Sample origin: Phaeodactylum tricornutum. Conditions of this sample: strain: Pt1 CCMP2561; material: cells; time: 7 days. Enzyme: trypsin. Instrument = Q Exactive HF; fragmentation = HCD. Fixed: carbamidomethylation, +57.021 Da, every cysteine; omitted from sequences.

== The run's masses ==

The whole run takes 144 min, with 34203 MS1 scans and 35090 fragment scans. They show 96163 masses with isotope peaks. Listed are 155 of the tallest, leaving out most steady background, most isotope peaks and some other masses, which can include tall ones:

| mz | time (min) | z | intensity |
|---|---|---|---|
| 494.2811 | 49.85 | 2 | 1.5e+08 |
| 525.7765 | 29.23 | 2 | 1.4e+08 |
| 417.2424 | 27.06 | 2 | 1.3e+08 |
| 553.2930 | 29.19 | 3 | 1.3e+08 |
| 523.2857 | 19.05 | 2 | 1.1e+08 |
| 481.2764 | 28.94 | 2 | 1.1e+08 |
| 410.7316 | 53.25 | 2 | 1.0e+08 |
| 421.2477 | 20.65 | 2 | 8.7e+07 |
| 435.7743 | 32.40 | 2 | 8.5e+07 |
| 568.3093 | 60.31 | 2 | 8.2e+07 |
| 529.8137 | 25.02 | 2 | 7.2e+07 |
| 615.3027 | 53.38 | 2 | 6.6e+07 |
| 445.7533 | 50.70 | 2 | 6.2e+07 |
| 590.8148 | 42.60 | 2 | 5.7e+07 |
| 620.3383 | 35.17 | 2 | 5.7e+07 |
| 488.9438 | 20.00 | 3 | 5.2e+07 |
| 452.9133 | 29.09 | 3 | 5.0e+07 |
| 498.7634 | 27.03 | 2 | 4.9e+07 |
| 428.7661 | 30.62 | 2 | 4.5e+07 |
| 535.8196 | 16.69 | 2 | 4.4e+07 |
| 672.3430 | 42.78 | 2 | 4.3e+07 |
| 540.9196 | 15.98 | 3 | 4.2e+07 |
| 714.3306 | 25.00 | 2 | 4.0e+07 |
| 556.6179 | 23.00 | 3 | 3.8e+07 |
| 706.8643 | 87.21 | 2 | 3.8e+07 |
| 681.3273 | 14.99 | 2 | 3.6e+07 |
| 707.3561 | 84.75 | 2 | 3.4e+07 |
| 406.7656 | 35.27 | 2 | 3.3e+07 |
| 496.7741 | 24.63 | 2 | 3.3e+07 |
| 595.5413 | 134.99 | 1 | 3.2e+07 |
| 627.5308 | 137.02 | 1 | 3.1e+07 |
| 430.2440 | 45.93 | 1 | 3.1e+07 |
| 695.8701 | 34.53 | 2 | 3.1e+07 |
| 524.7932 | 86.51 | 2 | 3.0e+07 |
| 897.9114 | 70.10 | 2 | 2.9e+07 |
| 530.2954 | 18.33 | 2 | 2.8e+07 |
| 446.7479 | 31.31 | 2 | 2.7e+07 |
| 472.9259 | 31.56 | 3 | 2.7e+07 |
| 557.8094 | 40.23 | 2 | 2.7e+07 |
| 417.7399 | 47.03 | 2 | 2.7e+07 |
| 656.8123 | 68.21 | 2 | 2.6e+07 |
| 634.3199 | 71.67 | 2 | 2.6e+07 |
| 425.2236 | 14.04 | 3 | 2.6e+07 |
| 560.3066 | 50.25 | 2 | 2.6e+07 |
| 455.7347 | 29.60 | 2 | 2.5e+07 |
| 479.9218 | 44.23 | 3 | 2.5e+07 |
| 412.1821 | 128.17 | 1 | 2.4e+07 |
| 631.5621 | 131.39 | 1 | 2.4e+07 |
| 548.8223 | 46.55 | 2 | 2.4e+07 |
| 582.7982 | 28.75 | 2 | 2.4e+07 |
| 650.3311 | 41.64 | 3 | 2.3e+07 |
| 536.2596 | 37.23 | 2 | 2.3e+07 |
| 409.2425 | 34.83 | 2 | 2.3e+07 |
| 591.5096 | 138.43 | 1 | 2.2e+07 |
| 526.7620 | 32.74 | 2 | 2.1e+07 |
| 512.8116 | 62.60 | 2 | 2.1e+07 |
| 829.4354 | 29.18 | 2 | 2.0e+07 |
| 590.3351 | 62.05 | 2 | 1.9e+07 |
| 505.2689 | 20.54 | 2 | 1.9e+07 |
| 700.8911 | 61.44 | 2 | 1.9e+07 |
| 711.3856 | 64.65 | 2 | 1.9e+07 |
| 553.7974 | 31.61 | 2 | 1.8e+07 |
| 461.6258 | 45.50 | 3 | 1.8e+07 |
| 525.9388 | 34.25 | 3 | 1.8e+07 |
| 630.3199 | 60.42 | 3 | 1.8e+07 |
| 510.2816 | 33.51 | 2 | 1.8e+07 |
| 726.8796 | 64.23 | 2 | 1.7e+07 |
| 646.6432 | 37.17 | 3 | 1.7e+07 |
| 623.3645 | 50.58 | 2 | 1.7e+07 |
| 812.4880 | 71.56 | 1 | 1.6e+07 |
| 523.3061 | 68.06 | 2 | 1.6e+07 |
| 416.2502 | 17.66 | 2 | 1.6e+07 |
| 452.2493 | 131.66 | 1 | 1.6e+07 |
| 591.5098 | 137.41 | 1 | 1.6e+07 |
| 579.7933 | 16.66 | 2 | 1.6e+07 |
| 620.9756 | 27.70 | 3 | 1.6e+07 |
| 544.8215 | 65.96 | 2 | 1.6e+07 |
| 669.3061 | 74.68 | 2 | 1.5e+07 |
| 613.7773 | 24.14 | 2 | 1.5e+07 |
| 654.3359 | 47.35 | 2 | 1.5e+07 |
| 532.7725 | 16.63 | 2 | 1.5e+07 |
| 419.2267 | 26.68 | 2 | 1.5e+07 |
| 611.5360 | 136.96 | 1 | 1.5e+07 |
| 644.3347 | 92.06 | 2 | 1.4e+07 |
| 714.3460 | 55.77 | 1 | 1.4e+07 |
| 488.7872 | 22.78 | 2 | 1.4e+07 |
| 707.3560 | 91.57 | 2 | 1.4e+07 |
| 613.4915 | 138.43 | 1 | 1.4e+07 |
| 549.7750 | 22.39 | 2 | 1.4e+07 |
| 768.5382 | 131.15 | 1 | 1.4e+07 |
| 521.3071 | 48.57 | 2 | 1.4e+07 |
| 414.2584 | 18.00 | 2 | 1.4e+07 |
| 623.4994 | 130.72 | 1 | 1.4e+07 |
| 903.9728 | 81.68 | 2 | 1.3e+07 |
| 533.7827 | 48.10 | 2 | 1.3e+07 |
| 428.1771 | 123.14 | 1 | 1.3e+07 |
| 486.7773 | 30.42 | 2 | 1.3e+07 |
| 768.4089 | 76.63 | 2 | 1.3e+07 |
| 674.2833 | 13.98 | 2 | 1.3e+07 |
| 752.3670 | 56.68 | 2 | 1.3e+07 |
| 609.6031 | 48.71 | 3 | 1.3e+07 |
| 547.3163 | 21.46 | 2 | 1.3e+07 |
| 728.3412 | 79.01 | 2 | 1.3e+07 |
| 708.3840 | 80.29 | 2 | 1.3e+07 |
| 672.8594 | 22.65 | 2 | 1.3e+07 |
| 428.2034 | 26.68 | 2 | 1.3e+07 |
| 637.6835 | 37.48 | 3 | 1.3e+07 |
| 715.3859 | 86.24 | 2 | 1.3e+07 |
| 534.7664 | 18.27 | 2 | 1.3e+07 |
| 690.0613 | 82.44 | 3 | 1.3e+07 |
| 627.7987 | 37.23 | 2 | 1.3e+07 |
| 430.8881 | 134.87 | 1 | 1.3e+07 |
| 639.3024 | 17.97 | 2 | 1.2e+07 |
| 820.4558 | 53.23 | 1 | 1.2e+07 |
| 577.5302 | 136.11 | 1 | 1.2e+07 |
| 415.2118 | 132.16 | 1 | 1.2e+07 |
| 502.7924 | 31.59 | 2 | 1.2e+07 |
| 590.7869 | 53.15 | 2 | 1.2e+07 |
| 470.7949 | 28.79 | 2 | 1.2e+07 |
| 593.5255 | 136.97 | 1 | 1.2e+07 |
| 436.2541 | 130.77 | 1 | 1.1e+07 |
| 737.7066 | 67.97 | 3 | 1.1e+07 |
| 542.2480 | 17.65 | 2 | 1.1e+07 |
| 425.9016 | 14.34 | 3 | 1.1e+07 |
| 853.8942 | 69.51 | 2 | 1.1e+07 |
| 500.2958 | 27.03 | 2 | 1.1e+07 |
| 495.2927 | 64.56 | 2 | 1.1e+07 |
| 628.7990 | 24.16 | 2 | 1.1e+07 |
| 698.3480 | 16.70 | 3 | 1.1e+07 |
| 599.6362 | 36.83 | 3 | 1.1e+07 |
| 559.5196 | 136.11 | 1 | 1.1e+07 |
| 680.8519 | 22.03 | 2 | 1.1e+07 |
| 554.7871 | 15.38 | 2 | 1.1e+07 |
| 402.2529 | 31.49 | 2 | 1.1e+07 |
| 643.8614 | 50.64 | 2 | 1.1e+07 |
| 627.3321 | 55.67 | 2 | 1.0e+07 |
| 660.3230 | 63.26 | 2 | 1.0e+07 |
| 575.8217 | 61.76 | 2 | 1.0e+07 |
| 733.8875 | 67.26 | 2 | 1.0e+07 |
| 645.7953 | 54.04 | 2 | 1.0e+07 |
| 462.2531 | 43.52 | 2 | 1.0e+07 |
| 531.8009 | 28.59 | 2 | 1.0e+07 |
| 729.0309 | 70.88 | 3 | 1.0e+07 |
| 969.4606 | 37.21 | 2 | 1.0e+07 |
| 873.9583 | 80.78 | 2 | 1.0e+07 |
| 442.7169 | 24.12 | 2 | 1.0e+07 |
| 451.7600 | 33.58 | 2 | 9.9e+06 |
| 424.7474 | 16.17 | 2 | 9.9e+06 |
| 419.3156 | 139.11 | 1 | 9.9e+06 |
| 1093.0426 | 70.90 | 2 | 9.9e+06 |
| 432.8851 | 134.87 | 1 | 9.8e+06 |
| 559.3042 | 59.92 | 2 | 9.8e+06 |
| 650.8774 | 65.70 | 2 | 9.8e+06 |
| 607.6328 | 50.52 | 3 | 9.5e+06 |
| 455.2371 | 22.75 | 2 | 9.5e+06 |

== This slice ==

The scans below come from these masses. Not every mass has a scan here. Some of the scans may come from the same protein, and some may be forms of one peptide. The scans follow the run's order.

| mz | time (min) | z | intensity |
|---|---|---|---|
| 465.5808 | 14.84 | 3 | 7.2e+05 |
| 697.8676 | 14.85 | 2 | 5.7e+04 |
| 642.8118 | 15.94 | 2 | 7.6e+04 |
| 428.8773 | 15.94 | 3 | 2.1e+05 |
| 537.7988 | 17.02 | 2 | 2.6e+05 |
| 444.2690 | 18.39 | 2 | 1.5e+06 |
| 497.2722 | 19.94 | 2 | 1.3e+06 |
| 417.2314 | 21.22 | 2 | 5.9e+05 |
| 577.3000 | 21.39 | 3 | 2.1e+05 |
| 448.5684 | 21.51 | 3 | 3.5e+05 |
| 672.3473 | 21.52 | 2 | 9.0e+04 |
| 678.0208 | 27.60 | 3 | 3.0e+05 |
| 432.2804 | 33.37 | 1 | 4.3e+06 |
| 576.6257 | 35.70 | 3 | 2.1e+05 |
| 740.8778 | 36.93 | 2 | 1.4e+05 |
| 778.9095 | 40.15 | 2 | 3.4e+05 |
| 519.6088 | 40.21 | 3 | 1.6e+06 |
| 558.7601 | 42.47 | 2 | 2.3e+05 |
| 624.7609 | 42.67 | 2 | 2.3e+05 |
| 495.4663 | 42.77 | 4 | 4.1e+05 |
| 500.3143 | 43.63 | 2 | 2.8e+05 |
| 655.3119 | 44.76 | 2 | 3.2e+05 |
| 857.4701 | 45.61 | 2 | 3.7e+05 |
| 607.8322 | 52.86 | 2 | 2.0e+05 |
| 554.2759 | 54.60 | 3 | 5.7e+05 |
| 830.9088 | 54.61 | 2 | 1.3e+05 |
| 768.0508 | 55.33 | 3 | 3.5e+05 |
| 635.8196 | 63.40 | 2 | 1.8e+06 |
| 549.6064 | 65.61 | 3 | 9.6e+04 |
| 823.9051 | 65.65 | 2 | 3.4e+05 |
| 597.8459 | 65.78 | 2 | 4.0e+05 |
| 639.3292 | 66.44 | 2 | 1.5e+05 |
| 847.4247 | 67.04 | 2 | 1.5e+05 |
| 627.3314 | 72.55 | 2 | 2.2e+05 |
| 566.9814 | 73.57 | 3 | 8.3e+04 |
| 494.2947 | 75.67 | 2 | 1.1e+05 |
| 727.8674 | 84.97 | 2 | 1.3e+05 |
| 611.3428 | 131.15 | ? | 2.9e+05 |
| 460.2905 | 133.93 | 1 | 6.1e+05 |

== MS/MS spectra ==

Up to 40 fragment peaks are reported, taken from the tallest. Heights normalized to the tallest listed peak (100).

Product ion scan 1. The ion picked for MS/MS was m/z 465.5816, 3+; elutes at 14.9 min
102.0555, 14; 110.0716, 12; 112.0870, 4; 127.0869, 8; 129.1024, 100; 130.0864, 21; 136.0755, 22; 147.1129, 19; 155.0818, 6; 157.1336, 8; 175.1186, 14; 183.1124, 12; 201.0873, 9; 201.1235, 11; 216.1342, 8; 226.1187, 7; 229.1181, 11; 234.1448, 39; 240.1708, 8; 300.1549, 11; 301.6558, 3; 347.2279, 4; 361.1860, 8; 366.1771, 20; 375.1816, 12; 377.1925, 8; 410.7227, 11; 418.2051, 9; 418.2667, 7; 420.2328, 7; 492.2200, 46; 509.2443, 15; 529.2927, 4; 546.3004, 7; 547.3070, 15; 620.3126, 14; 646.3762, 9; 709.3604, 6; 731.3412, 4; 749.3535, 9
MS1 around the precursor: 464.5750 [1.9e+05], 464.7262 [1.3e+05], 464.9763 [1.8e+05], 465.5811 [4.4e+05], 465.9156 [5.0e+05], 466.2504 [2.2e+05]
Shortlist:
1) RYGDKEVEAISK [confident, 99%]
Fragment matches: 102.0555 -> imm(E); 112.0870 -> imm(R-NH3); 129.1024 -> y1-H2O; 130.0864 -> y1-NH3; 136.0755 -> imm(Y); 147.1129 -> y1; 201.0873 -> int(EA); 201.1235 -> y4-NH3^2+; 216.1342 -> y2-H2O; 229.1181 -> int(EV); 234.1448 -> y2; 300.1549 -> int(VEA); 301.6558 -> b5-H2O^2+; 347.2279 -> y3; 366.1771 -> b6-H2O^2+; 375.1816 -> b6^2+; 377.1925 -> b3; 418.2667 -> y4; 492.2200 -> b4; 529.2927 -> y5-H2O; 547.3070 -> y5; 620.3126 -> b5; 646.3762 -> y6; 731.3412 -> b6-H2O; 749.3535 -> b6

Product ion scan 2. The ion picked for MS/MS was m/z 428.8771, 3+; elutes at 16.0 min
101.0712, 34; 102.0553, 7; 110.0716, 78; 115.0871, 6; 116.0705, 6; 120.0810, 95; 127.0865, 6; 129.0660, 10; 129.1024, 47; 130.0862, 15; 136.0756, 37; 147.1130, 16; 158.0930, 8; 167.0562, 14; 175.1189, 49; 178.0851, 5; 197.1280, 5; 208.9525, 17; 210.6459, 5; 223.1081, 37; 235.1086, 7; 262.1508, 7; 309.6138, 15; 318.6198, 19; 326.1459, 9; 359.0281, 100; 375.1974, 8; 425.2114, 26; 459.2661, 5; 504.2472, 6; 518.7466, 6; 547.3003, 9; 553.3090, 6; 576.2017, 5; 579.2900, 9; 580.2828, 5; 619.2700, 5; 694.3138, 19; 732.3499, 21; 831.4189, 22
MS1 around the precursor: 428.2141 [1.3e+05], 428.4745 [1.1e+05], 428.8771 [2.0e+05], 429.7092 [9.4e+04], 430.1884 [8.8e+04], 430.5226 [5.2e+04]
Shortlist:
1) GASTHVLDEAER [confident, 99%]
Fragment matches: 101.0712 -> a2; 102.0553 -> imm(E); 110.0716 -> imm(H); 129.0660 -> b2; 158.0930 -> y1-NH3; 175.1189 -> y1; 326.1459 -> int(STH); 375.1974 -> y3; 425.2114 -> int(STHV); 504.2472 -> y4; 619.2700 -> y5; 732.3499 -> y6; 831.4189 -> y7

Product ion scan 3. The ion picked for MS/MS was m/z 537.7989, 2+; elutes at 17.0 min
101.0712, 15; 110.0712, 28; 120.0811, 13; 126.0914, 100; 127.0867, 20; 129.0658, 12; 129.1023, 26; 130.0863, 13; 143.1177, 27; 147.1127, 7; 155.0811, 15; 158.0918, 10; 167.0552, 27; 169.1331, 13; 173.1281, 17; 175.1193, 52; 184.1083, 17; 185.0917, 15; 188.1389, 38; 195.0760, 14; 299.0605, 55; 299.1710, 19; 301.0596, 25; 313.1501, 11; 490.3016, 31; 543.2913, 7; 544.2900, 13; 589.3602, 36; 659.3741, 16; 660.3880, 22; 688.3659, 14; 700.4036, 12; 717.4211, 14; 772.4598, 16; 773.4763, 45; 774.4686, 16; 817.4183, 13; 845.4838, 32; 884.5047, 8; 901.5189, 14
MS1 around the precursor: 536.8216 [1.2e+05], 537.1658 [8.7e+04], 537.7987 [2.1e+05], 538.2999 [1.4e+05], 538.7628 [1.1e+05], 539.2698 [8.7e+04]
Shortlist:
1) QTGAQVTTLR [confident, 99%]
Fragment matches: 101.0712 -> a1; 158.0918 -> y1-NH3; 175.1193 -> y1; 299.1710 -> int(AQV); 490.3016 -> y4; 589.3602 -> y5; 700.4036 -> y6-NH3; 717.4211 -> y6; 845.4838 -> y8

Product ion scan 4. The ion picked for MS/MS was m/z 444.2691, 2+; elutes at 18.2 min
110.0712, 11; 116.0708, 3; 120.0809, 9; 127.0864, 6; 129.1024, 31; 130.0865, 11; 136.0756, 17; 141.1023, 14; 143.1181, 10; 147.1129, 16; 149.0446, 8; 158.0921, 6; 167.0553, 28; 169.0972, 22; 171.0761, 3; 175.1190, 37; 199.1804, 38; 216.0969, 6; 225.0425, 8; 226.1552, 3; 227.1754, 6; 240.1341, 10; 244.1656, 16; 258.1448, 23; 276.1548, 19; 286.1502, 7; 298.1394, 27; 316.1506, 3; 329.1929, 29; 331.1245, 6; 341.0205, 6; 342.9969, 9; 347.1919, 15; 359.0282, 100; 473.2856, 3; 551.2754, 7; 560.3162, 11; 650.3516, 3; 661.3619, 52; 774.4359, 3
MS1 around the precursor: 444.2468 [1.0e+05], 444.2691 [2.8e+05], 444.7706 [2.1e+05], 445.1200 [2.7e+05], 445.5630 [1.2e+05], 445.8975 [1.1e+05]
Shortlist:
1) LITSAVQR [confident, 99%]
Fragment matches: 158.0921 -> y1-NH3; 175.1190 -> y1; 199.1804 -> a2; 227.1754 -> b2; 240.1341 -> int(SAV-H2O); 258.1448 -> int(SAV); 286.1502 -> y2-NH3; 473.2856 -> y4; 560.3162 -> y5; 661.3619 -> y6

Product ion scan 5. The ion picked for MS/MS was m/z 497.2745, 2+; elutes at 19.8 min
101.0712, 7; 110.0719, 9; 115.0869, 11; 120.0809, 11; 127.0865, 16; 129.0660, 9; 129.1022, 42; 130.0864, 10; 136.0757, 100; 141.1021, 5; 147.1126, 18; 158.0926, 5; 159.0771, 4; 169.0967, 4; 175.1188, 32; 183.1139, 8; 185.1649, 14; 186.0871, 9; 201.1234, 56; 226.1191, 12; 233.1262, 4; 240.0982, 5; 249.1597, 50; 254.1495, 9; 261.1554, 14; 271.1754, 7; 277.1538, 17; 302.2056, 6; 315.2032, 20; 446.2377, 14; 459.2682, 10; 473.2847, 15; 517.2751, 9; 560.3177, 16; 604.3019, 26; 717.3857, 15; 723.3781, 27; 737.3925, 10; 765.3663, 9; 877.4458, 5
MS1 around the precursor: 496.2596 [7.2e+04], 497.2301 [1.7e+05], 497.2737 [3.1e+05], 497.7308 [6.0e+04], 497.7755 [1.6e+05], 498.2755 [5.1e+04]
Shortlist:
1) LYISAGQNK [confident, 99%]
Fragment matches: 101.0712 -> imm(Q); 129.0660 -> int(AG); 129.1022 -> y1-H2O; 130.0864 -> y1-NH3; 136.0757 -> imm(Y); 147.1126 -> y1; 158.0926 -> int(GQ-CO); 159.0771 -> int(SA); 183.1139 -> int(IS-H2O); 186.0871 -> int(GQ); 201.1234 -> int(IS); 249.1597 -> a2; 261.1554 -> y2; 277.1538 -> b2; 446.2377 -> y4; 459.2682 -> b4-H2O; 517.2751 -> y5; 604.3019 -> y6; 717.3857 -> y7

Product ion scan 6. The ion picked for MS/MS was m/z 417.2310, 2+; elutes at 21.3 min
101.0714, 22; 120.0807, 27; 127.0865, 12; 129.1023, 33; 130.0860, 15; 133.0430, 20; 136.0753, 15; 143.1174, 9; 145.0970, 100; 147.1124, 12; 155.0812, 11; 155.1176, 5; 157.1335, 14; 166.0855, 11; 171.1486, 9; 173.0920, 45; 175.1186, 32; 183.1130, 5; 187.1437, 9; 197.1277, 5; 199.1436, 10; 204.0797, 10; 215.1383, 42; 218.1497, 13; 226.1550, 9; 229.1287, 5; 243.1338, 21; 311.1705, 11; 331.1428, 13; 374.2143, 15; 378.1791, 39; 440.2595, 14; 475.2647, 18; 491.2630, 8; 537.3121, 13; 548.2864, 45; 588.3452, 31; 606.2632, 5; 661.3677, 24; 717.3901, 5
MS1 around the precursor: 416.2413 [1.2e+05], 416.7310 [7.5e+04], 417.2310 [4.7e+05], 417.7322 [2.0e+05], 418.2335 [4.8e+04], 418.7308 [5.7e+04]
Shortlist:
1) TALGICAK [confident, 99%]
Fragment matches: 129.1023 -> y1-H2O; 130.0860 -> y1-NH3; 133.0430 -> imm(C(cam)); 145.0970 -> a2; 147.1124 -> y1; 155.0812 -> b2-H2O; 173.0920 -> b2; 218.1497 -> y2; 331.1428 -> int(GIC); 378.1791 -> y3; 491.2630 -> y4; 548.2864 -> y5; 661.3677 -> y6

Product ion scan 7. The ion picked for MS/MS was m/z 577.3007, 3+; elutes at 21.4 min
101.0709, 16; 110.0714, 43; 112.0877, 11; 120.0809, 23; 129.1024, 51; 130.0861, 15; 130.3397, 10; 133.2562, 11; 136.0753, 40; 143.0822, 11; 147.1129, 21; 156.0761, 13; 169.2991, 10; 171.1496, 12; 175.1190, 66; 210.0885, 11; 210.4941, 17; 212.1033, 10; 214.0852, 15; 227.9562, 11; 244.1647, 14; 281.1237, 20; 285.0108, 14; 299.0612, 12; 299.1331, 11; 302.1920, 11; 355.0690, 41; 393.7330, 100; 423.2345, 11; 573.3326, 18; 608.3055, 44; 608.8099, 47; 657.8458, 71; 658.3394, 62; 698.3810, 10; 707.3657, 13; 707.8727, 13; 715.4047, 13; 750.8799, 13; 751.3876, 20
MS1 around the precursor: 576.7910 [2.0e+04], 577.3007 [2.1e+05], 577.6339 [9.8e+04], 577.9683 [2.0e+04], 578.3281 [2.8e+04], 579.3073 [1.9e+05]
Shortlist:
1) AGTSVVANEDGRPSLTR [probable, 90%]
Fragment matches: 101.0709 -> a2; 112.0877 -> imm(R-NH3); 175.1190 -> y1; 212.1033 -> b3-H2O; 299.1331 -> b4-H2O; 393.7330 -> y7^2+; 573.3326 -> y5; 608.3055 -> y11^2+; 608.8099 -> y11^2+ isotope; 657.8458 -> y12^2+; 698.3810 -> y13-H2O^2+; 707.3657 -> y13^2+; 707.8727 -> y13^2+ isotope; 750.8799 -> y14^2+; 751.3876 -> y14^2+ isotope

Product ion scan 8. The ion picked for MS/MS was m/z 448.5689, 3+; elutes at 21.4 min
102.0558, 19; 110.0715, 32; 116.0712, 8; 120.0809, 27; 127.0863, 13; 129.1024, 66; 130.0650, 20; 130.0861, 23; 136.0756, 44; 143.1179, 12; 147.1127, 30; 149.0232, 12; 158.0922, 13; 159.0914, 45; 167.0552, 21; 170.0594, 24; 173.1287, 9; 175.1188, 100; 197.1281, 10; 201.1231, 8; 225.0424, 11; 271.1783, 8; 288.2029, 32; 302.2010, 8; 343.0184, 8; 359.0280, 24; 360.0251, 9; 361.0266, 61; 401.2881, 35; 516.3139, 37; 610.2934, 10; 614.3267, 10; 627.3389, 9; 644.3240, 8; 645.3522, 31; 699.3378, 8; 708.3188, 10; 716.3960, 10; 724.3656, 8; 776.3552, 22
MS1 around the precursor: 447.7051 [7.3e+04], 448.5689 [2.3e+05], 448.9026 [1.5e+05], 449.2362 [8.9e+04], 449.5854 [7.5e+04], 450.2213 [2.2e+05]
Shortlist:
1) KPGSNGSAEDLLR [confident, 99%]
Fragment matches: 102.0558 -> imm(E); 158.0922 -> y1-NH3; 175.1188 -> y1; 271.1783 -> y2-NH3; 288.2029 -> y2; 401.2881 -> y3; 516.3139 -> y4; 610.2934 -> b7-H2O; 627.3389 -> y5-H2O; 645.3522 -> y5; 699.3378 -> b8; 716.3960 -> y6

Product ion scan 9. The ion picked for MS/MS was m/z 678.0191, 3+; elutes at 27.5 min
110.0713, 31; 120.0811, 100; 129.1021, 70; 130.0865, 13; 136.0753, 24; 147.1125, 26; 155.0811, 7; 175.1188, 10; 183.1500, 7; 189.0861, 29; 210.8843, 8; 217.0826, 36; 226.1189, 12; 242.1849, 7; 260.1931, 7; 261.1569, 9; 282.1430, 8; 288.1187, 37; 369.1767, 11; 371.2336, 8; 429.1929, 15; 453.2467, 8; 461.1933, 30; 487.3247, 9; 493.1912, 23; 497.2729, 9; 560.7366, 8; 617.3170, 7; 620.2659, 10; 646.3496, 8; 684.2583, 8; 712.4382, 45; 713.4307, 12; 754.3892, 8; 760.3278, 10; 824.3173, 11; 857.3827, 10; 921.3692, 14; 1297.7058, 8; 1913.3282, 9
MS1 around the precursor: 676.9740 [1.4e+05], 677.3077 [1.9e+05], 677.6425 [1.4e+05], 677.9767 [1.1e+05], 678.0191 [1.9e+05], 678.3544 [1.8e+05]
Shortlist:
1) KQQTFSTAADNQPQVQIK [possible, 60%]
Fragment matches: 120.0811 -> b2-H2O^2+; 129.1021 -> y1-H2O; 130.0865 -> y1-NH3; 147.1125 -> y1; 242.1849 -> y2-H2O; 260.1931 -> y2; 371.2336 -> y3-NH3; 453.2467 -> int(QPQV); 487.3247 -> y4; 712.4382 -> y6

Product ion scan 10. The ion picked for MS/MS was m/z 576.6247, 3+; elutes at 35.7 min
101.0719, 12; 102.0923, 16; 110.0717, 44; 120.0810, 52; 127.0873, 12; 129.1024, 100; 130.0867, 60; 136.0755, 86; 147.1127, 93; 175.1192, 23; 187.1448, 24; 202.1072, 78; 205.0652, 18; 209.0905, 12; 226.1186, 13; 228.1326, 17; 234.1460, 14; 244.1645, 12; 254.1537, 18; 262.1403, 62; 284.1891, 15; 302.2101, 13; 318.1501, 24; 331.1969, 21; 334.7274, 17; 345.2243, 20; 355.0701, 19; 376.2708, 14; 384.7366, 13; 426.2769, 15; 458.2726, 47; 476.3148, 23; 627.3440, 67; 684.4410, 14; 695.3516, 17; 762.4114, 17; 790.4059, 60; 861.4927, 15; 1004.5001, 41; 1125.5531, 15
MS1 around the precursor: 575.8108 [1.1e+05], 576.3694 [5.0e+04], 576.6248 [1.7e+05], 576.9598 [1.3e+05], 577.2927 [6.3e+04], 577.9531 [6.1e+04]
Shortlist:
1) M[+15.9949]GLATIEGQTHELPSK [likely, 70%]
Fragment matches: 101.0719 -> imm(Q); 110.0717 -> imm(H); 129.1024 -> y1-H2O; 130.0867 -> y1-NH3; 147.1127 -> y1; 205.0652 -> b2; 234.1460 -> y2; 318.1501 -> b3; 331.1969 -> y3; 426.2769 -> y4-H2O; 762.4114 -> y14^2+; 1125.5531 -> y10

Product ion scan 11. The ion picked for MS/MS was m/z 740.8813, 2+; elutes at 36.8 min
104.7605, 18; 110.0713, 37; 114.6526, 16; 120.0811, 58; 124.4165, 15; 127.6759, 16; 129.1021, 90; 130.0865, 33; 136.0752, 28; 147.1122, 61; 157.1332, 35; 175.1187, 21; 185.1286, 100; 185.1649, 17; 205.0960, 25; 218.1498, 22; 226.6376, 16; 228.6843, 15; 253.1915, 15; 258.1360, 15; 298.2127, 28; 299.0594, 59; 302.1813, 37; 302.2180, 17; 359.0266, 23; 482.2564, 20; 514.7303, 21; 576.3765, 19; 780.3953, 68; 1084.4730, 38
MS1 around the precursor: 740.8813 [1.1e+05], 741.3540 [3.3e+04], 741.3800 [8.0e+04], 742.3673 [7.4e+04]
Shortlist:
1) IAIVGSGPSGCYTAK [probable, 90%]
Fragment matches: 129.1021 -> y1-H2O; 130.0865 -> y1-NH3; 136.0752 -> imm(Y); 147.1122 -> y1; 157.1332 -> a2; 185.1286 -> b2; 218.1498 -> y2; 298.2127 -> b3; 482.2564 -> y4; 1084.4730 -> y11

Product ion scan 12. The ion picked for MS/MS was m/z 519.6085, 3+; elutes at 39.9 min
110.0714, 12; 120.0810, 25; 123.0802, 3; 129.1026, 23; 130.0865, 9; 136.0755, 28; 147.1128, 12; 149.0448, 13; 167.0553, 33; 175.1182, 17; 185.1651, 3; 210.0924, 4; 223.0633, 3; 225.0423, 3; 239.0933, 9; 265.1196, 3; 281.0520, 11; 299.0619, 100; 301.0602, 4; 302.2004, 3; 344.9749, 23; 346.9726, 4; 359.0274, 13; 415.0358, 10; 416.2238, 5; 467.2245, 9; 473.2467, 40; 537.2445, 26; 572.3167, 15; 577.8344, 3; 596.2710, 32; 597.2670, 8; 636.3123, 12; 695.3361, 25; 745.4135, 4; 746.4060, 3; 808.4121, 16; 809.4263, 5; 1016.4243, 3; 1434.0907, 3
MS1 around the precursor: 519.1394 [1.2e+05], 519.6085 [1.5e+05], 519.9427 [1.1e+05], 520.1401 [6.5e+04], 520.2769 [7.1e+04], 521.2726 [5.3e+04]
Shortlist:
1) SEIHEVILVGGM[+15.9949]TR [confident, 99%]
Fragment matches: 110.0714 -> imm(H); 175.1182 -> y1; 416.2238 -> y4-CH4SO; 467.2245 -> b4; 473.2467 -> y5-CH4SO; 537.2445 -> y5; 572.3167 -> y6-CH4SO; 596.2710 -> b5; 636.3123 -> y6; 695.3361 -> b6; 808.4121 -> b7

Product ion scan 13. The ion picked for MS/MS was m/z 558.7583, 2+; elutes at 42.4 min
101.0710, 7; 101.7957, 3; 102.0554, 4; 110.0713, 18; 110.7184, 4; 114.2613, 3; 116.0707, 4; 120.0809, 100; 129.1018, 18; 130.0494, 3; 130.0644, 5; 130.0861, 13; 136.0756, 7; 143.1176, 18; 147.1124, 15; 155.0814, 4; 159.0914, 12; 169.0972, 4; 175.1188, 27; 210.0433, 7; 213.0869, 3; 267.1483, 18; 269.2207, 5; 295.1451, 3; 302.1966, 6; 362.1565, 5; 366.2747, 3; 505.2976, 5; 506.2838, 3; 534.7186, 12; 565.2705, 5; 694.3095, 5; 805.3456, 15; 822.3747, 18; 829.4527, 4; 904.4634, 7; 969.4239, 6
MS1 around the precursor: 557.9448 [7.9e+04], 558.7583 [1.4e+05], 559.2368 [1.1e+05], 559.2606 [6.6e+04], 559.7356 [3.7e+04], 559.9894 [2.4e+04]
Shortlist:
1) FFQENFER [confident, 99%]
Fragment matches: 101.0710 -> imm(Q); 102.0554 -> imm(E); 120.0809 -> imm(F); 175.1188 -> y1; 267.1483 -> a2; 295.1451 -> b2; 565.2705 -> y4; 694.3095 -> y5; 805.3456 -> y6-NH3; 822.3747 -> y6; 969.4239 -> y7

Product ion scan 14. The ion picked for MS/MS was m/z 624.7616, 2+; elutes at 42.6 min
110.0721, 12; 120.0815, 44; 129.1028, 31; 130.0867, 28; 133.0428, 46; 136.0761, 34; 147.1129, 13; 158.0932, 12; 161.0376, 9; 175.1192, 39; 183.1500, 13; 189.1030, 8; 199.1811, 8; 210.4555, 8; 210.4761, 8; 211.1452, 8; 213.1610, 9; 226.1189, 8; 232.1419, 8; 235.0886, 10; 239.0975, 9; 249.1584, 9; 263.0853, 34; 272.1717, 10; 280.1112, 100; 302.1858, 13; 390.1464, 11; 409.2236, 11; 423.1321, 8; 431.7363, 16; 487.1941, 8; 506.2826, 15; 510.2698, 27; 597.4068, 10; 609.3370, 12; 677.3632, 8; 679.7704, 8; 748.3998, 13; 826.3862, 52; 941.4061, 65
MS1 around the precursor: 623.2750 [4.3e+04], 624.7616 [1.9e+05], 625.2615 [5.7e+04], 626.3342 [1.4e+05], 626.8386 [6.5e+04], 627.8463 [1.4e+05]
Shortlist:
1) CFDGCVTSFR [confident, 99%]
Fragment matches: 120.0815 -> imm(F); 133.0428 -> a1; 158.0932 -> y1-NH3; 175.1192 -> y1; 280.1112 -> a2; 409.2236 -> y3; 423.1321 -> b3; 510.2698 -> y4; 609.3370 -> y5; 826.3862 -> y7; 941.4061 -> y8

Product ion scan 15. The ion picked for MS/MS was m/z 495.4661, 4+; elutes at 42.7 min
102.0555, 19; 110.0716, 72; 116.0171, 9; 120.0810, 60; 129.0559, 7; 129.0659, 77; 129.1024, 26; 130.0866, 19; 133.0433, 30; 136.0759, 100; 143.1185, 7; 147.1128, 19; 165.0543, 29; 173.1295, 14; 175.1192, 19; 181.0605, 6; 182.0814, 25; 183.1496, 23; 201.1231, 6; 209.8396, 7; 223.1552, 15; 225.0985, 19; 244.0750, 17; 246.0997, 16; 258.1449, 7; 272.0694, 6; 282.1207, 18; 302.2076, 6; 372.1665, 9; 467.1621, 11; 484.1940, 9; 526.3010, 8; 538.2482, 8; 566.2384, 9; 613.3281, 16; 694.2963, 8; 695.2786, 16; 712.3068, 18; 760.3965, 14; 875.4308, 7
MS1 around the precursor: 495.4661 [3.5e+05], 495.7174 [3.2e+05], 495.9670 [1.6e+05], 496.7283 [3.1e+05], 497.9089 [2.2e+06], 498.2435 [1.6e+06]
Shortlist:
1) ECGSHPLCYDFSHIEK [probable, 90%]
Fragment matches: 102.0555 -> a1; 110.0716 -> imm(H); 120.0810 -> imm(F); 129.1024 -> y1-H2O; 130.0866 -> y1-NH3; 133.0433 -> imm(C(cam)); 136.0759 -> imm(Y); 147.1128 -> y1; 225.0985 -> int(SH); 258.1449 -> y2-H2O; 272.0694 -> b2-H2O; 282.1207 -> int(GSH); 372.1665 -> int(FSH); 526.3010 -> y4; 613.3281 -> y5; 760.3965 -> y6; 875.4308 -> y7

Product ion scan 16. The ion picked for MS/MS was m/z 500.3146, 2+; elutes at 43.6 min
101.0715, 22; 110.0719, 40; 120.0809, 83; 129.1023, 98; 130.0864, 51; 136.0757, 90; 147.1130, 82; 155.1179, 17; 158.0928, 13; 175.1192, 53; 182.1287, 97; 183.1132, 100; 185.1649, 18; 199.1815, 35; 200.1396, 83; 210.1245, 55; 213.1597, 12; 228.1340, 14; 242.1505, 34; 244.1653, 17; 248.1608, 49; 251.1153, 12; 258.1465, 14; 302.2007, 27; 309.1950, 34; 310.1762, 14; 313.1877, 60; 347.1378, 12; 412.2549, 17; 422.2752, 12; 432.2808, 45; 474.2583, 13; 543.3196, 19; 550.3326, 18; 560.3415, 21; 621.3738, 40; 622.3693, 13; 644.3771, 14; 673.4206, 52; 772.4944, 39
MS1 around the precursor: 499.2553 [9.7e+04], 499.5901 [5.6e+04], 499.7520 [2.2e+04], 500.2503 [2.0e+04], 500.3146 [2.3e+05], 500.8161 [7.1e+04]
Shortlist:
1) QVVLQALTK [confident, 99%]
Fragment matches: 101.0715 -> a1; 129.1023 -> y1-H2O; 130.0864 -> y1-NH3; 147.1130 -> y1; 185.1649 -> int(VL-CO); 200.1396 -> a2; 210.1245 -> b2-H2O; 213.1597 -> int(VL); 228.1340 -> b2; 242.1505 -> int(LQ); 248.1608 -> y2; 309.1950 -> b3-H2O; 310.1762 -> b3-NH3; 313.1877 -> int(LQA); 412.2549 -> int(VLQA); 422.2752 -> b4-H2O; 432.2808 -> y4; 543.3196 -> y5-NH3; 550.3326 -> b5-H2O; 560.3415 -> y5; 621.3738 -> b6-H2O; 673.4206 -> y6; 772.4944 -> y7

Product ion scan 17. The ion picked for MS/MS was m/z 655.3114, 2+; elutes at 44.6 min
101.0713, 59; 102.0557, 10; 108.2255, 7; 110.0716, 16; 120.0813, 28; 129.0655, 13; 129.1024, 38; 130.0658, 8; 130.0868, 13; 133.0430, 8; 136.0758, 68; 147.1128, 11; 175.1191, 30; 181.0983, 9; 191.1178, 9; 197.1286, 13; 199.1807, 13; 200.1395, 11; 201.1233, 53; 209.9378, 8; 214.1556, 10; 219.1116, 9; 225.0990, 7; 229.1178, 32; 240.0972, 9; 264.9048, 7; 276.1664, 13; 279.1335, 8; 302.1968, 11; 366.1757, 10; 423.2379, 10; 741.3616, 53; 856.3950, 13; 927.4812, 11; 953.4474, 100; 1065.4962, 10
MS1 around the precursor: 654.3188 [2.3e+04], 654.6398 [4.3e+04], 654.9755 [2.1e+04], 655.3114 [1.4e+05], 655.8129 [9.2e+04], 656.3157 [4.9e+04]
Shortlist:
1) VEQPDGNFFTR [confident, 99%]
Fragment matches: 101.0713 -> imm(Q); 102.0557 -> imm(E); 120.0813 -> imm(F); 175.1191 -> y1; 201.1233 -> a2; 229.1178 -> b2; 276.1664 -> y2; 423.2379 -> y3; 741.3616 -> y6; 856.3950 -> y7; 953.4474 -> y8

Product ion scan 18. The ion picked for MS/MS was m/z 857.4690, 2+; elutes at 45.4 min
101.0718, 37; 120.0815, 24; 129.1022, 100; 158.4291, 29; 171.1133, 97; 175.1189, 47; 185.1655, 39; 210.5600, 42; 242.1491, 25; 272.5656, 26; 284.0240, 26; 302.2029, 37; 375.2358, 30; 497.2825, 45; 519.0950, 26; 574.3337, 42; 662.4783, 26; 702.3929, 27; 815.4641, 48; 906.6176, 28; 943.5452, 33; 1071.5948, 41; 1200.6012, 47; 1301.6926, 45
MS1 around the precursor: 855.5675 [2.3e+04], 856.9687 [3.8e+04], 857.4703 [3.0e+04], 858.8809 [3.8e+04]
Shortlist:
1) VALQTEQQLQAQVTR isolated at M+1 [confident, 99%]
Fragment matches: 101.0718 -> imm(Q); 171.1133 -> b2; 175.1189 -> y1; 242.1491 -> int(LQ); 375.2358 -> y3; 574.3337 -> y5; 702.3929 -> y6; 943.5452 -> y8; 1071.5948 -> y9; 1301.6926 -> y11

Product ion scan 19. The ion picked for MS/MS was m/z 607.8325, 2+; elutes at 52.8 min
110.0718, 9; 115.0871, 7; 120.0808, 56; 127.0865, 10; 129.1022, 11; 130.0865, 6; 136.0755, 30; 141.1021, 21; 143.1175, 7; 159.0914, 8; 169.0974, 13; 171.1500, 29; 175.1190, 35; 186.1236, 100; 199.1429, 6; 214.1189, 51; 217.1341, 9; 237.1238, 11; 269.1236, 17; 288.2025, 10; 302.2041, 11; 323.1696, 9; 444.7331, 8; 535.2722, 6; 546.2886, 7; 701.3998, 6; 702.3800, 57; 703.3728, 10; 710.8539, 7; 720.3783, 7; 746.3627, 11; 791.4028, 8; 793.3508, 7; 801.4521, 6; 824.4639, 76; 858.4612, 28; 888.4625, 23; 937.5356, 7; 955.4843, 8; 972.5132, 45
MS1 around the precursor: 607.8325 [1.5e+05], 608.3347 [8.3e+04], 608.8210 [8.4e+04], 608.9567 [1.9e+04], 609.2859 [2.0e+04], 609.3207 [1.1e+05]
Shortlist:
1) NVLPALEM[+15.9949]GVR [likely, 80%]
Fragment matches: 175.1190 -> y1; 186.1236 -> a2; 214.1189 -> b2; 444.7331 -> y8^2+; 720.3783 -> y6; 791.4028 -> y7; 824.4639 -> y8-CH4SO; 888.4625 -> y8

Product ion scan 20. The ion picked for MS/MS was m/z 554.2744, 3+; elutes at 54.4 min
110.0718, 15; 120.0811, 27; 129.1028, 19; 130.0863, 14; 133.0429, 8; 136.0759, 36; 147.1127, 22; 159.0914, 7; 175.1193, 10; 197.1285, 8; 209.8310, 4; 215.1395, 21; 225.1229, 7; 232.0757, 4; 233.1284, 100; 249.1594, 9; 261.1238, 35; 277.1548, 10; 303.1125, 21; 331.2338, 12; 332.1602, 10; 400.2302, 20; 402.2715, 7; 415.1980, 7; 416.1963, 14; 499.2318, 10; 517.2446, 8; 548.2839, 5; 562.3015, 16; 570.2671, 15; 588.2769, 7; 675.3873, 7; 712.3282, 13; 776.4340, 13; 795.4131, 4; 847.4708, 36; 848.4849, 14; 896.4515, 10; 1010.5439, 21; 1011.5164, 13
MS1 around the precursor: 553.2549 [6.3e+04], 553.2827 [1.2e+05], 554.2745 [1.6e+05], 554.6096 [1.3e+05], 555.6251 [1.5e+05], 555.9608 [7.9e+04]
Shortlist:
1) AQEALHDTFTFPGAR [probable, 90%]
Fragment matches: 110.0718 -> imm(H); 120.0811 -> imm(F); 175.1193 -> y1; 400.2302 -> y4; 795.4131 -> y7; 896.4515 -> y8

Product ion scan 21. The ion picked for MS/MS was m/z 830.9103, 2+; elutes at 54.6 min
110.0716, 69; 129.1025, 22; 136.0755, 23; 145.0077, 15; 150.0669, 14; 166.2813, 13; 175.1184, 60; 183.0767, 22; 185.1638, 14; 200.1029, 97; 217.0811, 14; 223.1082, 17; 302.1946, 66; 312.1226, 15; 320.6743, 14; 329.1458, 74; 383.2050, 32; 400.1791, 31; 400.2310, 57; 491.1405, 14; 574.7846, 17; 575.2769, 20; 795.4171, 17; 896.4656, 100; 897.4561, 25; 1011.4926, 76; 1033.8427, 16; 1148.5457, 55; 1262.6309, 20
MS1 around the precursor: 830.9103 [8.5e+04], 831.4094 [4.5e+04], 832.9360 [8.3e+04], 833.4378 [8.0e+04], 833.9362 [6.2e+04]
The same neutral mass as scan 20, at another charge and at about the same time. The peaks in common include scan 20's y1, y4, y7 and y8.
Shortlist:
1) AQEALHDTFTFPGAR [confident, 99%]
Fragment matches: 110.0716 -> imm(H); 175.1184 -> y1; 183.0767 -> b2-NH3; 200.1029 -> b2; 217.0811 -> int(DT); 312.1226 -> b3-NH3; 329.1458 -> b3; 383.2050 -> y4-NH3; 400.1791 -> b4; 400.2310 -> y4; 574.7846 -> y10^2+; 795.4171 -> y7; 896.4656 -> y8; 1011.4926 -> y9; 1148.5457 -> y10

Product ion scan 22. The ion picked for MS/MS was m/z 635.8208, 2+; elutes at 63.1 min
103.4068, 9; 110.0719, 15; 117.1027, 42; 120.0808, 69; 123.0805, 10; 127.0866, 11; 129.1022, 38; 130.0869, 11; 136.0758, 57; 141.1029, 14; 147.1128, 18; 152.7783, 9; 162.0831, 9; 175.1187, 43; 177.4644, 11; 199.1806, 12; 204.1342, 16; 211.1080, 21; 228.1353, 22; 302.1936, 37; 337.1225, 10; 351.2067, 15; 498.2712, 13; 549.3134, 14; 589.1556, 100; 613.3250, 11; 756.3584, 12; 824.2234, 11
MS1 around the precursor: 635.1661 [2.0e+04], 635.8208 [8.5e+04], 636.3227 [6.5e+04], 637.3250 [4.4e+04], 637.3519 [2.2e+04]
Shortlist:
1) VQSTVEEFFGK [confident, 99%]
Fragment matches: 120.0808 -> imm(F); 129.1022 -> y1-H2O; 130.0869 -> y1-NH3; 147.1128 -> y1; 204.1342 -> y2; 211.1080 -> b2-NH3; 228.1353 -> b2; 351.2067 -> y3; 498.2712 -> y4; 756.3584 -> y6

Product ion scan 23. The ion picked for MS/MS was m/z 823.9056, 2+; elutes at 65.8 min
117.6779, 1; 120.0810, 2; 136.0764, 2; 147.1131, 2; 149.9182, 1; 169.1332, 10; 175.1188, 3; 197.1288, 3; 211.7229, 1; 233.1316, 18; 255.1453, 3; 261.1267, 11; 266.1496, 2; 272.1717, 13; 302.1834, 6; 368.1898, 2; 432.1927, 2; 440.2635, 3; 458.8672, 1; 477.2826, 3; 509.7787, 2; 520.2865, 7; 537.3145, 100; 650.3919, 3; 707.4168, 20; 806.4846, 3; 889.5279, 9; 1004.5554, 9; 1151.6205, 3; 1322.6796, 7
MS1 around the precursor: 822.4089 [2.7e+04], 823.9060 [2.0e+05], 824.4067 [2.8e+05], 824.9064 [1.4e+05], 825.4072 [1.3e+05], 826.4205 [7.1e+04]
Shortlist:
1) M[+15.9949]LGNFDM[+15.9949]VGIPPAPR [confident, 99%]
Fragment matches: 120.0810 -> imm(F); 175.1188 -> y1; 197.1288 -> b2-CH4SO; 233.1316 -> a2; 255.1453 -> y2-NH3; 261.1267 -> b2; 266.1496 -> int(PPA); 272.1717 -> y2; 368.1898 -> b4-CH4SO; 432.1927 -> b4; 440.2635 -> y4; 520.2865 -> y5-NH3; 537.3145 -> y5; 650.3919 -> y6; 707.4168 -> y7; 806.4846 -> y8; 889.5279 -> y9-CH4SO; 1004.5554 -> y10-CH4SO; 1151.6205 -> y11-CH4SO; 1322.6796 -> y13-CH4SO

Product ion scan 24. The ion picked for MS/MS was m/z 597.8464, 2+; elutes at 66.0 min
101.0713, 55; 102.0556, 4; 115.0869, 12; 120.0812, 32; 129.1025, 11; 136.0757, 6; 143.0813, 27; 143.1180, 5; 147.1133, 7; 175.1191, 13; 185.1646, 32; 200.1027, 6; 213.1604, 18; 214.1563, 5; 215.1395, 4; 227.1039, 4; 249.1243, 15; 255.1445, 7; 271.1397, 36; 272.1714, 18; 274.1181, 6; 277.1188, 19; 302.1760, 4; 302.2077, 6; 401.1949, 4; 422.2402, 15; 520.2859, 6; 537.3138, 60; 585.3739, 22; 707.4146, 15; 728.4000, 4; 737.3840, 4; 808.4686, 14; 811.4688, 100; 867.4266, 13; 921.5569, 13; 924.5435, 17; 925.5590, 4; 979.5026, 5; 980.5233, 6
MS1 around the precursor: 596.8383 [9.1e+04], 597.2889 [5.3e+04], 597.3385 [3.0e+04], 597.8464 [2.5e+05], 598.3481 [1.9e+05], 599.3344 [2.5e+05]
Shortlist:
1) AAQLPESLLPR [confident, 99%]
Fragment matches: 101.0713 -> imm(Q); 102.0556 -> imm(E); 115.0869 -> a2; 143.0813 -> b2; 175.1191 -> y1; 255.1445 -> y2-NH3; 271.1397 -> b3; 272.1714 -> y2; 585.3739 -> y5; 811.4688 -> y7; 924.5435 -> y8

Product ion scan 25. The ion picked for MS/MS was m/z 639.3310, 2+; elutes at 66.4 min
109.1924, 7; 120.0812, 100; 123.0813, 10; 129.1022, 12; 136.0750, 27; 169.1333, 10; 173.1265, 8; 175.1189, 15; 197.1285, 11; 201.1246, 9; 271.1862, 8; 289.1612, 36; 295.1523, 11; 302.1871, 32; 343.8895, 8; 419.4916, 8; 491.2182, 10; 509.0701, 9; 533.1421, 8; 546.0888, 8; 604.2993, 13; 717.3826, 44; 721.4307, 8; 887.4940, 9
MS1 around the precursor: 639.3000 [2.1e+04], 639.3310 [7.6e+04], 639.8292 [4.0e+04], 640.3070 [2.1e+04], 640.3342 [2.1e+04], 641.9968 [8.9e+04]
Shortlist:
1) GAFDGIILSDNR [confident, 99%]
Fragment matches: 120.0812 -> imm(F); 173.1265 -> int(LS-CO); 175.1189 -> y1; 201.1246 -> int(LS); 289.1612 -> y2; 491.2182 -> y4; 604.2993 -> y5; 717.3826 -> y6; 887.4940 -> y8

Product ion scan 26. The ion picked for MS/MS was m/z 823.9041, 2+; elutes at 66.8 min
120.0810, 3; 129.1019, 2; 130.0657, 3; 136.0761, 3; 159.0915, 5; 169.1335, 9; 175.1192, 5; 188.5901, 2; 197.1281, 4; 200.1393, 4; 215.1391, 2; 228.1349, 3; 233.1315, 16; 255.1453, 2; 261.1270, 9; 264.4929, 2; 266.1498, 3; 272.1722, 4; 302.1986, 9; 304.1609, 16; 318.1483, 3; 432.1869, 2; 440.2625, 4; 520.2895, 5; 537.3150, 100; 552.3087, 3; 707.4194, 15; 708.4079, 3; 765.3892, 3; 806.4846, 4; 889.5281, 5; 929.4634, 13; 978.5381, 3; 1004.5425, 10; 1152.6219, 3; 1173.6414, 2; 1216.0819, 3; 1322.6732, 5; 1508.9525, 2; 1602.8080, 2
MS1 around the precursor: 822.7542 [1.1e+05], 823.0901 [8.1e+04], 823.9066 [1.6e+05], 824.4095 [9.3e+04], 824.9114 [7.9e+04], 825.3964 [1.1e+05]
Same precursor as scan 23. The peaks in common include scan 23's b2, b4, y1, y2, y4, y5, y7 and y8.
Shortlist:
1) M[+15.9949]LGNFDM[+15.9949]VGIPPAPR [confident, 99%]
Fragment matches: 120.0810 -> imm(F); 175.1192 -> y1; 197.1281 -> b2-CH4SO; 233.1315 -> a2; 255.1453 -> y2-NH3; 261.1270 -> b2; 266.1498 -> int(PPA); 272.1722 -> y2; 318.1483 -> b3; 432.1869 -> b4; 440.2625 -> y4; 520.2895 -> y5-NH3; 537.3150 -> y5; 707.4194 -> y7; 806.4846 -> y8; 889.5281 -> y9-CH4SO

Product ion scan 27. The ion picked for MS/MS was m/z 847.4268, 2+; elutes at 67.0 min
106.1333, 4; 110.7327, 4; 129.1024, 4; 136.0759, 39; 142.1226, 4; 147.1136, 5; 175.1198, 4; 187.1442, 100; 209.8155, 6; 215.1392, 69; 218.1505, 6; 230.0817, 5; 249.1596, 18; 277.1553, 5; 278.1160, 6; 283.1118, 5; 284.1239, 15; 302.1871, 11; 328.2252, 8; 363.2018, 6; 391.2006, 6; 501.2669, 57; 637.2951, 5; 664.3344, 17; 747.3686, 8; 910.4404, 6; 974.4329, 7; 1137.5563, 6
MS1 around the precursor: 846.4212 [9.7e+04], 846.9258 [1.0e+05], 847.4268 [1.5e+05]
Shortlist:
1) TILYGGIYM[+15.9949]YPADAK isolated at M+2 [confident, 99%]
Fragment matches: 129.1024 -> y1-H2O; 136.0759 -> imm(Y); 147.1136 -> y1; 187.1442 -> a2; 215.1392 -> b2; 218.1505 -> y2; 249.1596 -> int(LY-CO); 277.1553 -> int(LY); 278.1160 -> int(YGG); 284.1239 -> int(PAD); 328.2252 -> b3; 391.2006 -> int(LYGG); 501.2669 -> y5; 664.3344 -> y6; 747.3686 -> y7-CH4SO; 910.4404 -> y8-CH4SO; 974.4329 -> y8; 1137.5563 -> y11-CH4SO

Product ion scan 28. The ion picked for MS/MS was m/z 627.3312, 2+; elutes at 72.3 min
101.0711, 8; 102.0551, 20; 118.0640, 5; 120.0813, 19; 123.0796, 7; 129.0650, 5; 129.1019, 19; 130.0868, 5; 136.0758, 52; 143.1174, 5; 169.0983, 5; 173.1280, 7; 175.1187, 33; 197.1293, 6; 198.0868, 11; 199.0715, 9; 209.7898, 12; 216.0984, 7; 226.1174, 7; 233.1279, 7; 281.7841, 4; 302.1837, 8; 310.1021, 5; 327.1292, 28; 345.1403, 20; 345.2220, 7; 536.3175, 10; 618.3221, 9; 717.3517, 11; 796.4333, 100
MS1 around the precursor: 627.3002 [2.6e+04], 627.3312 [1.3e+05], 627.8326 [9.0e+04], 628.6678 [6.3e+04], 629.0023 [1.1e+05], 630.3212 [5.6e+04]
Shortlist:
1) QSEIPYTIFR [confident, 99%]
Fragment matches: 101.0711 -> a1; 102.0551 -> imm(E); 120.0813 -> imm(F); 136.0758 -> imm(Y); 175.1187 -> y1; 198.0868 -> b2-H2O; 199.0715 -> b2-NH3; 216.0984 -> b2; 327.1292 -> b3-H2O; 345.1403 -> b3; 536.3175 -> y4; 618.3221 -> precursor-H2O^2+; 796.4333 -> y6

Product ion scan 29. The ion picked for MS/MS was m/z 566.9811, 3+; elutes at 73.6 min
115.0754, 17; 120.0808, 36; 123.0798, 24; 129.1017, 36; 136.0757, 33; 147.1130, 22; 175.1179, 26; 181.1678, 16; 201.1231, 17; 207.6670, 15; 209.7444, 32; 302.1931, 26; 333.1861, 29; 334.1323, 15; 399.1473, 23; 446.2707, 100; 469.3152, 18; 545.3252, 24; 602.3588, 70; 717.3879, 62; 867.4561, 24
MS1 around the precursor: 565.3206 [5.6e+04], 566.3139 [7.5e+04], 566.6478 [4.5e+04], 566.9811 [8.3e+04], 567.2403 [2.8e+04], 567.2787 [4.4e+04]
Shortlist:
1) KLNLPGEDLDGVLSAR isolated at M+2 [probable, 90%]
Fragment matches: 175.1179 -> y1; 201.1231 -> int(LS); 333.1861 -> y3; 399.1473 -> int(PGED); 446.2707 -> y4; 469.3152 -> b4; 602.3588 -> y6; 717.3879 -> y7; 867.4561 -> b8

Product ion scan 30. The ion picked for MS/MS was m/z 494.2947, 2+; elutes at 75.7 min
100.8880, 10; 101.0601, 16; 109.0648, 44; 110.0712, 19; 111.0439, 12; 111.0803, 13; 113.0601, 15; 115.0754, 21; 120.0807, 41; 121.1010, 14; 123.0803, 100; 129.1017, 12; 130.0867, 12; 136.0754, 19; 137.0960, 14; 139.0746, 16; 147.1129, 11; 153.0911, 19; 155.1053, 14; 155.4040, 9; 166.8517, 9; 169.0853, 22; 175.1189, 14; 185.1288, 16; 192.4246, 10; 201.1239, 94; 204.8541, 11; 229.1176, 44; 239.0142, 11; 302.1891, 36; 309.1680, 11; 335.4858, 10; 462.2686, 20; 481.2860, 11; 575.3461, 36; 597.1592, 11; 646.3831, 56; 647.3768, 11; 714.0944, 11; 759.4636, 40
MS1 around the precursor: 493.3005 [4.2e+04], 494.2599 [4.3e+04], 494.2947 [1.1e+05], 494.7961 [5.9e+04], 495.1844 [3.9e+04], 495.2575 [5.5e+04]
Shortlist:
1) DIIALVTSR [probable, 90%]
Fragment matches: 175.1189 -> y1; 201.1239 -> a2; 229.1176 -> b2; 462.2686 -> y4; 575.3461 -> y5; 646.3831 -> y6; 759.4636 -> y7

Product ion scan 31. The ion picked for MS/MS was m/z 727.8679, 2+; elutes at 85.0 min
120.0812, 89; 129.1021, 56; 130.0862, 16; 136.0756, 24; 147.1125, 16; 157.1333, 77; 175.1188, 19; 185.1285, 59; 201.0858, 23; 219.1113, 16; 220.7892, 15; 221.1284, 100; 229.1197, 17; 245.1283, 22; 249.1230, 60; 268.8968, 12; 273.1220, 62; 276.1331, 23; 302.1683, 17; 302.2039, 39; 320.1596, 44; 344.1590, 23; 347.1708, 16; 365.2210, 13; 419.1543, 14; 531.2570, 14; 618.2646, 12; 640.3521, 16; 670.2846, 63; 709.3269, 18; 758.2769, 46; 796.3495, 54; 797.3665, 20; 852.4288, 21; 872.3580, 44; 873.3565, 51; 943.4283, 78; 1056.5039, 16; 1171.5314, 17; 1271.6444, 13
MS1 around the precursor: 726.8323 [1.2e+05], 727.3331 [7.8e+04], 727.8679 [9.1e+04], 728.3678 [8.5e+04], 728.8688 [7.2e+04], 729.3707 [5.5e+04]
Shortlist:
1) ALVDLFSYQAGDR [confident, 99%]
Fragment matches: 120.0812 -> imm(F); 136.0756 -> imm(Y); 157.1333 -> a2; 175.1188 -> y1; 185.1285 -> b2; 273.1220 -> y2-NH3; 347.1708 -> y3; 709.3269 -> y6; 796.3495 -> y7; 943.4283 -> y8; 1056.5039 -> y9; 1171.5314 -> y10

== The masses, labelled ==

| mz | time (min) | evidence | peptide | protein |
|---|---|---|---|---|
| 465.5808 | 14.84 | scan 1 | RYGDKEVEAISK | Heat shock protein 70 (B7FPY8) |
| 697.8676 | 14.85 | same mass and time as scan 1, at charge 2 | RYGDKEVEAISK | Heat shock protein 70 (B7FPY8) |
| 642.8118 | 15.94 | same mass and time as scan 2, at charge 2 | GASTHVLDEAER | CCT-beta (B7G9J0) |
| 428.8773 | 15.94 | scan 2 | GASTHVLDEAER | CCT-beta (B7G9J0) |
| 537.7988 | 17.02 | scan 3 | QTGAQVTTLR | p-aminobenzoic acid synthase (A0A8J9WYB4) |
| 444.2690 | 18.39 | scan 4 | LITSAVQR | FBP |
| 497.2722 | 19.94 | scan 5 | LYISAGQNK | VDE |
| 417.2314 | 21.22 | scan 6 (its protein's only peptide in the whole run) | TALGICAK | Proteasome alpha-type subunits domain-containing protein (B7GC84) (rests on one peptide) |
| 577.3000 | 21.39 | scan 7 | AGTSVVANEDGRPSLTR | Uncharacterized protein (B7FRT7) |
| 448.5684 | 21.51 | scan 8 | KPGSNGSAEDLLR | FBP |
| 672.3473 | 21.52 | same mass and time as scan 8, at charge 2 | KPGSNGSAEDLLR | FBP |
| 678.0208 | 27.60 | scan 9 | KQQTFSTAADNQPQVQIK (uncertain) | Heat shock protein 70 (B7FPY8), if the peptide is right |
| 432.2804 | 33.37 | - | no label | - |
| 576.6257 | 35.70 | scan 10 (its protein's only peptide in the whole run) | M[+15.9949]GLATIEGQTHELPSK (uncertain) | TRPB, if the peptide is right (rests on one peptide) |
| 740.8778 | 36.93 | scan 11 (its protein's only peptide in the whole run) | IAIVGSGPSGCYTAK | NADPH:adrenodoxin oxidoreductase, mitochondrial (B7FQC6) (rests on one peptide) |
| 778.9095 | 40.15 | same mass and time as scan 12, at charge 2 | SEIHEVILVGGM[+15.9949]TR | Heat shock protein 70 (B7FPY8) |
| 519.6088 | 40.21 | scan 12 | SEIHEVILVGGM[+15.9949]TR | Heat shock protein 70 (B7FPY8) |
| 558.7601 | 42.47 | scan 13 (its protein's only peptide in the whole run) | FFQENFER | Aminopeptidase (B7G824) (rests on one peptide) |
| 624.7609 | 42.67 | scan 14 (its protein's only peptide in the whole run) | CFDGCVTSFR | Mitochondrial import inner membrane translocase subunit (B7G5E1) (rests on one peptide) |
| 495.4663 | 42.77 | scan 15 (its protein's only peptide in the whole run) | ECGSHPLCYDFSHIEK | Carboxypeptidase (A0A8J9SG90) (rests on one peptide) |
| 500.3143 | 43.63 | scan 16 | QVVLQALTK | ycf39 |
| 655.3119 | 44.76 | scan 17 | VEQPDGNFFTR | VDE |
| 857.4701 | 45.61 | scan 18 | VALQTEQQLQAQVTR isolated at M+1 | VDE |
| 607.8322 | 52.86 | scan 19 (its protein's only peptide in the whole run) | NVLPALEM[+15.9949]GVR (uncertain) | peptidylprolyl isomerase (A0A8J9T6F8), if the peptide is right (rests on one peptide) |
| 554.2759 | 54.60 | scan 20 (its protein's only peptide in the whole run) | AQEALHDTFTFPGAR | RRM domain-containing protein (B7FPP7) (rests on one peptide) |
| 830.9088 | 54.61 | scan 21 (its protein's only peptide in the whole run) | AQEALHDTFTFPGAR | RRM domain-containing protein (B7FPP7) (rests on one peptide) |
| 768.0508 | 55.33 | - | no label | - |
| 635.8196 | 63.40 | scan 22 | VQSTVEEFFGK | Heat shock protein 70 (B7FPY8) |
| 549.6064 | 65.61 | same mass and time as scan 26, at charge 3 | M[+15.9949]LGNFDM[+15.9949]VGIPPAPR | Heat shock protein 70 (B7FPY8) |
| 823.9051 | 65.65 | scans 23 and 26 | M[+15.9949]LGNFDM[+15.9949]VGIPPAPR | Heat shock protein 70 (B7FPY8) |
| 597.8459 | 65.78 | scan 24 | AAQLPESLLPR | VDE |
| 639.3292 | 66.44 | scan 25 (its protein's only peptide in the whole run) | GAFDGIILSDNR | Uncharacterized protein (A0A8J9X1G0) (rests on one peptide) |
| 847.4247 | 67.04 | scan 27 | TILYGGIYM[+15.9949]YPADAK isolated at M+2 | FBP |
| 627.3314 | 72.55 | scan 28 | QSEIPYTIFR | ycf39 |
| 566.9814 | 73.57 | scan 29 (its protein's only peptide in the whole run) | KLNLPGEDLDGVLSAR isolated at M+2 | NADPH:adrenodoxin oxidoreductase, mitochondrial (B7FQC6) (rests on one peptide) |
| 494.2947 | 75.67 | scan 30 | DIIALVTSR | Uncharacterized protein (B7FRT7) |
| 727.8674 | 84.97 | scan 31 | ALVDLFSYQAGDR | p-aminobenzoic acid synthase (A0A8J9WYB4) |
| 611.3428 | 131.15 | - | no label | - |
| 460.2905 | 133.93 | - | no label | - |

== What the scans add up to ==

- Scans 1, 12, 22, 23 and 26: 4 peptides of Heat shock protein 70 (Hsp70_1, B7FPY8). These scans cover residues 113-124, 365-378, 382-392 and 486-500 of its 673 residues. Scan 9 may belong here too.
- Scans 3 and 31: 2 peptides of p-aminobenzoic acid synthase (PTTT1_LOCUS668, A0A8J9WYB4). These scans cover residues 243-255 and 668-677 of its 958 residues.
- Scans 4, 8 and 27: 3 peptides of Fructose-1,6-bisphosphatase, cytosolic (FBP, B7GAR0). These scans cover residues 38-45, 137-149 and 250-264 of its 341 residues.
- Scans 5, 17, 18 and 24: 4 peptides of Violaxanthin deepoxidase (VDE, B7FUR6). These scans cover residues 209-217, 245-255, 326-336 and 379-393 of its 437 residues.
- Scans 7 and 30: 2 peptides of Uncharacterized protein (PHATRDRAFT_18027, B7FRT7). These scans cover residues 28-44 and 473-481 of its 706 residues.
- Scans 11 and 29: 2 peptides of NADPH:adrenodoxin oxidoreductase, mitochondrial (PHATRDRAFT_43018, B7FQC6). These scans cover residues 58-72 and 163-178 of its 509 residues.
- Scans 16 and 28: 2 peptides of NmrA-like domain-containing protein (ycf39, A0A6B9XSA1). These scans cover residues 15-23 and 134-143 of its 319 residues.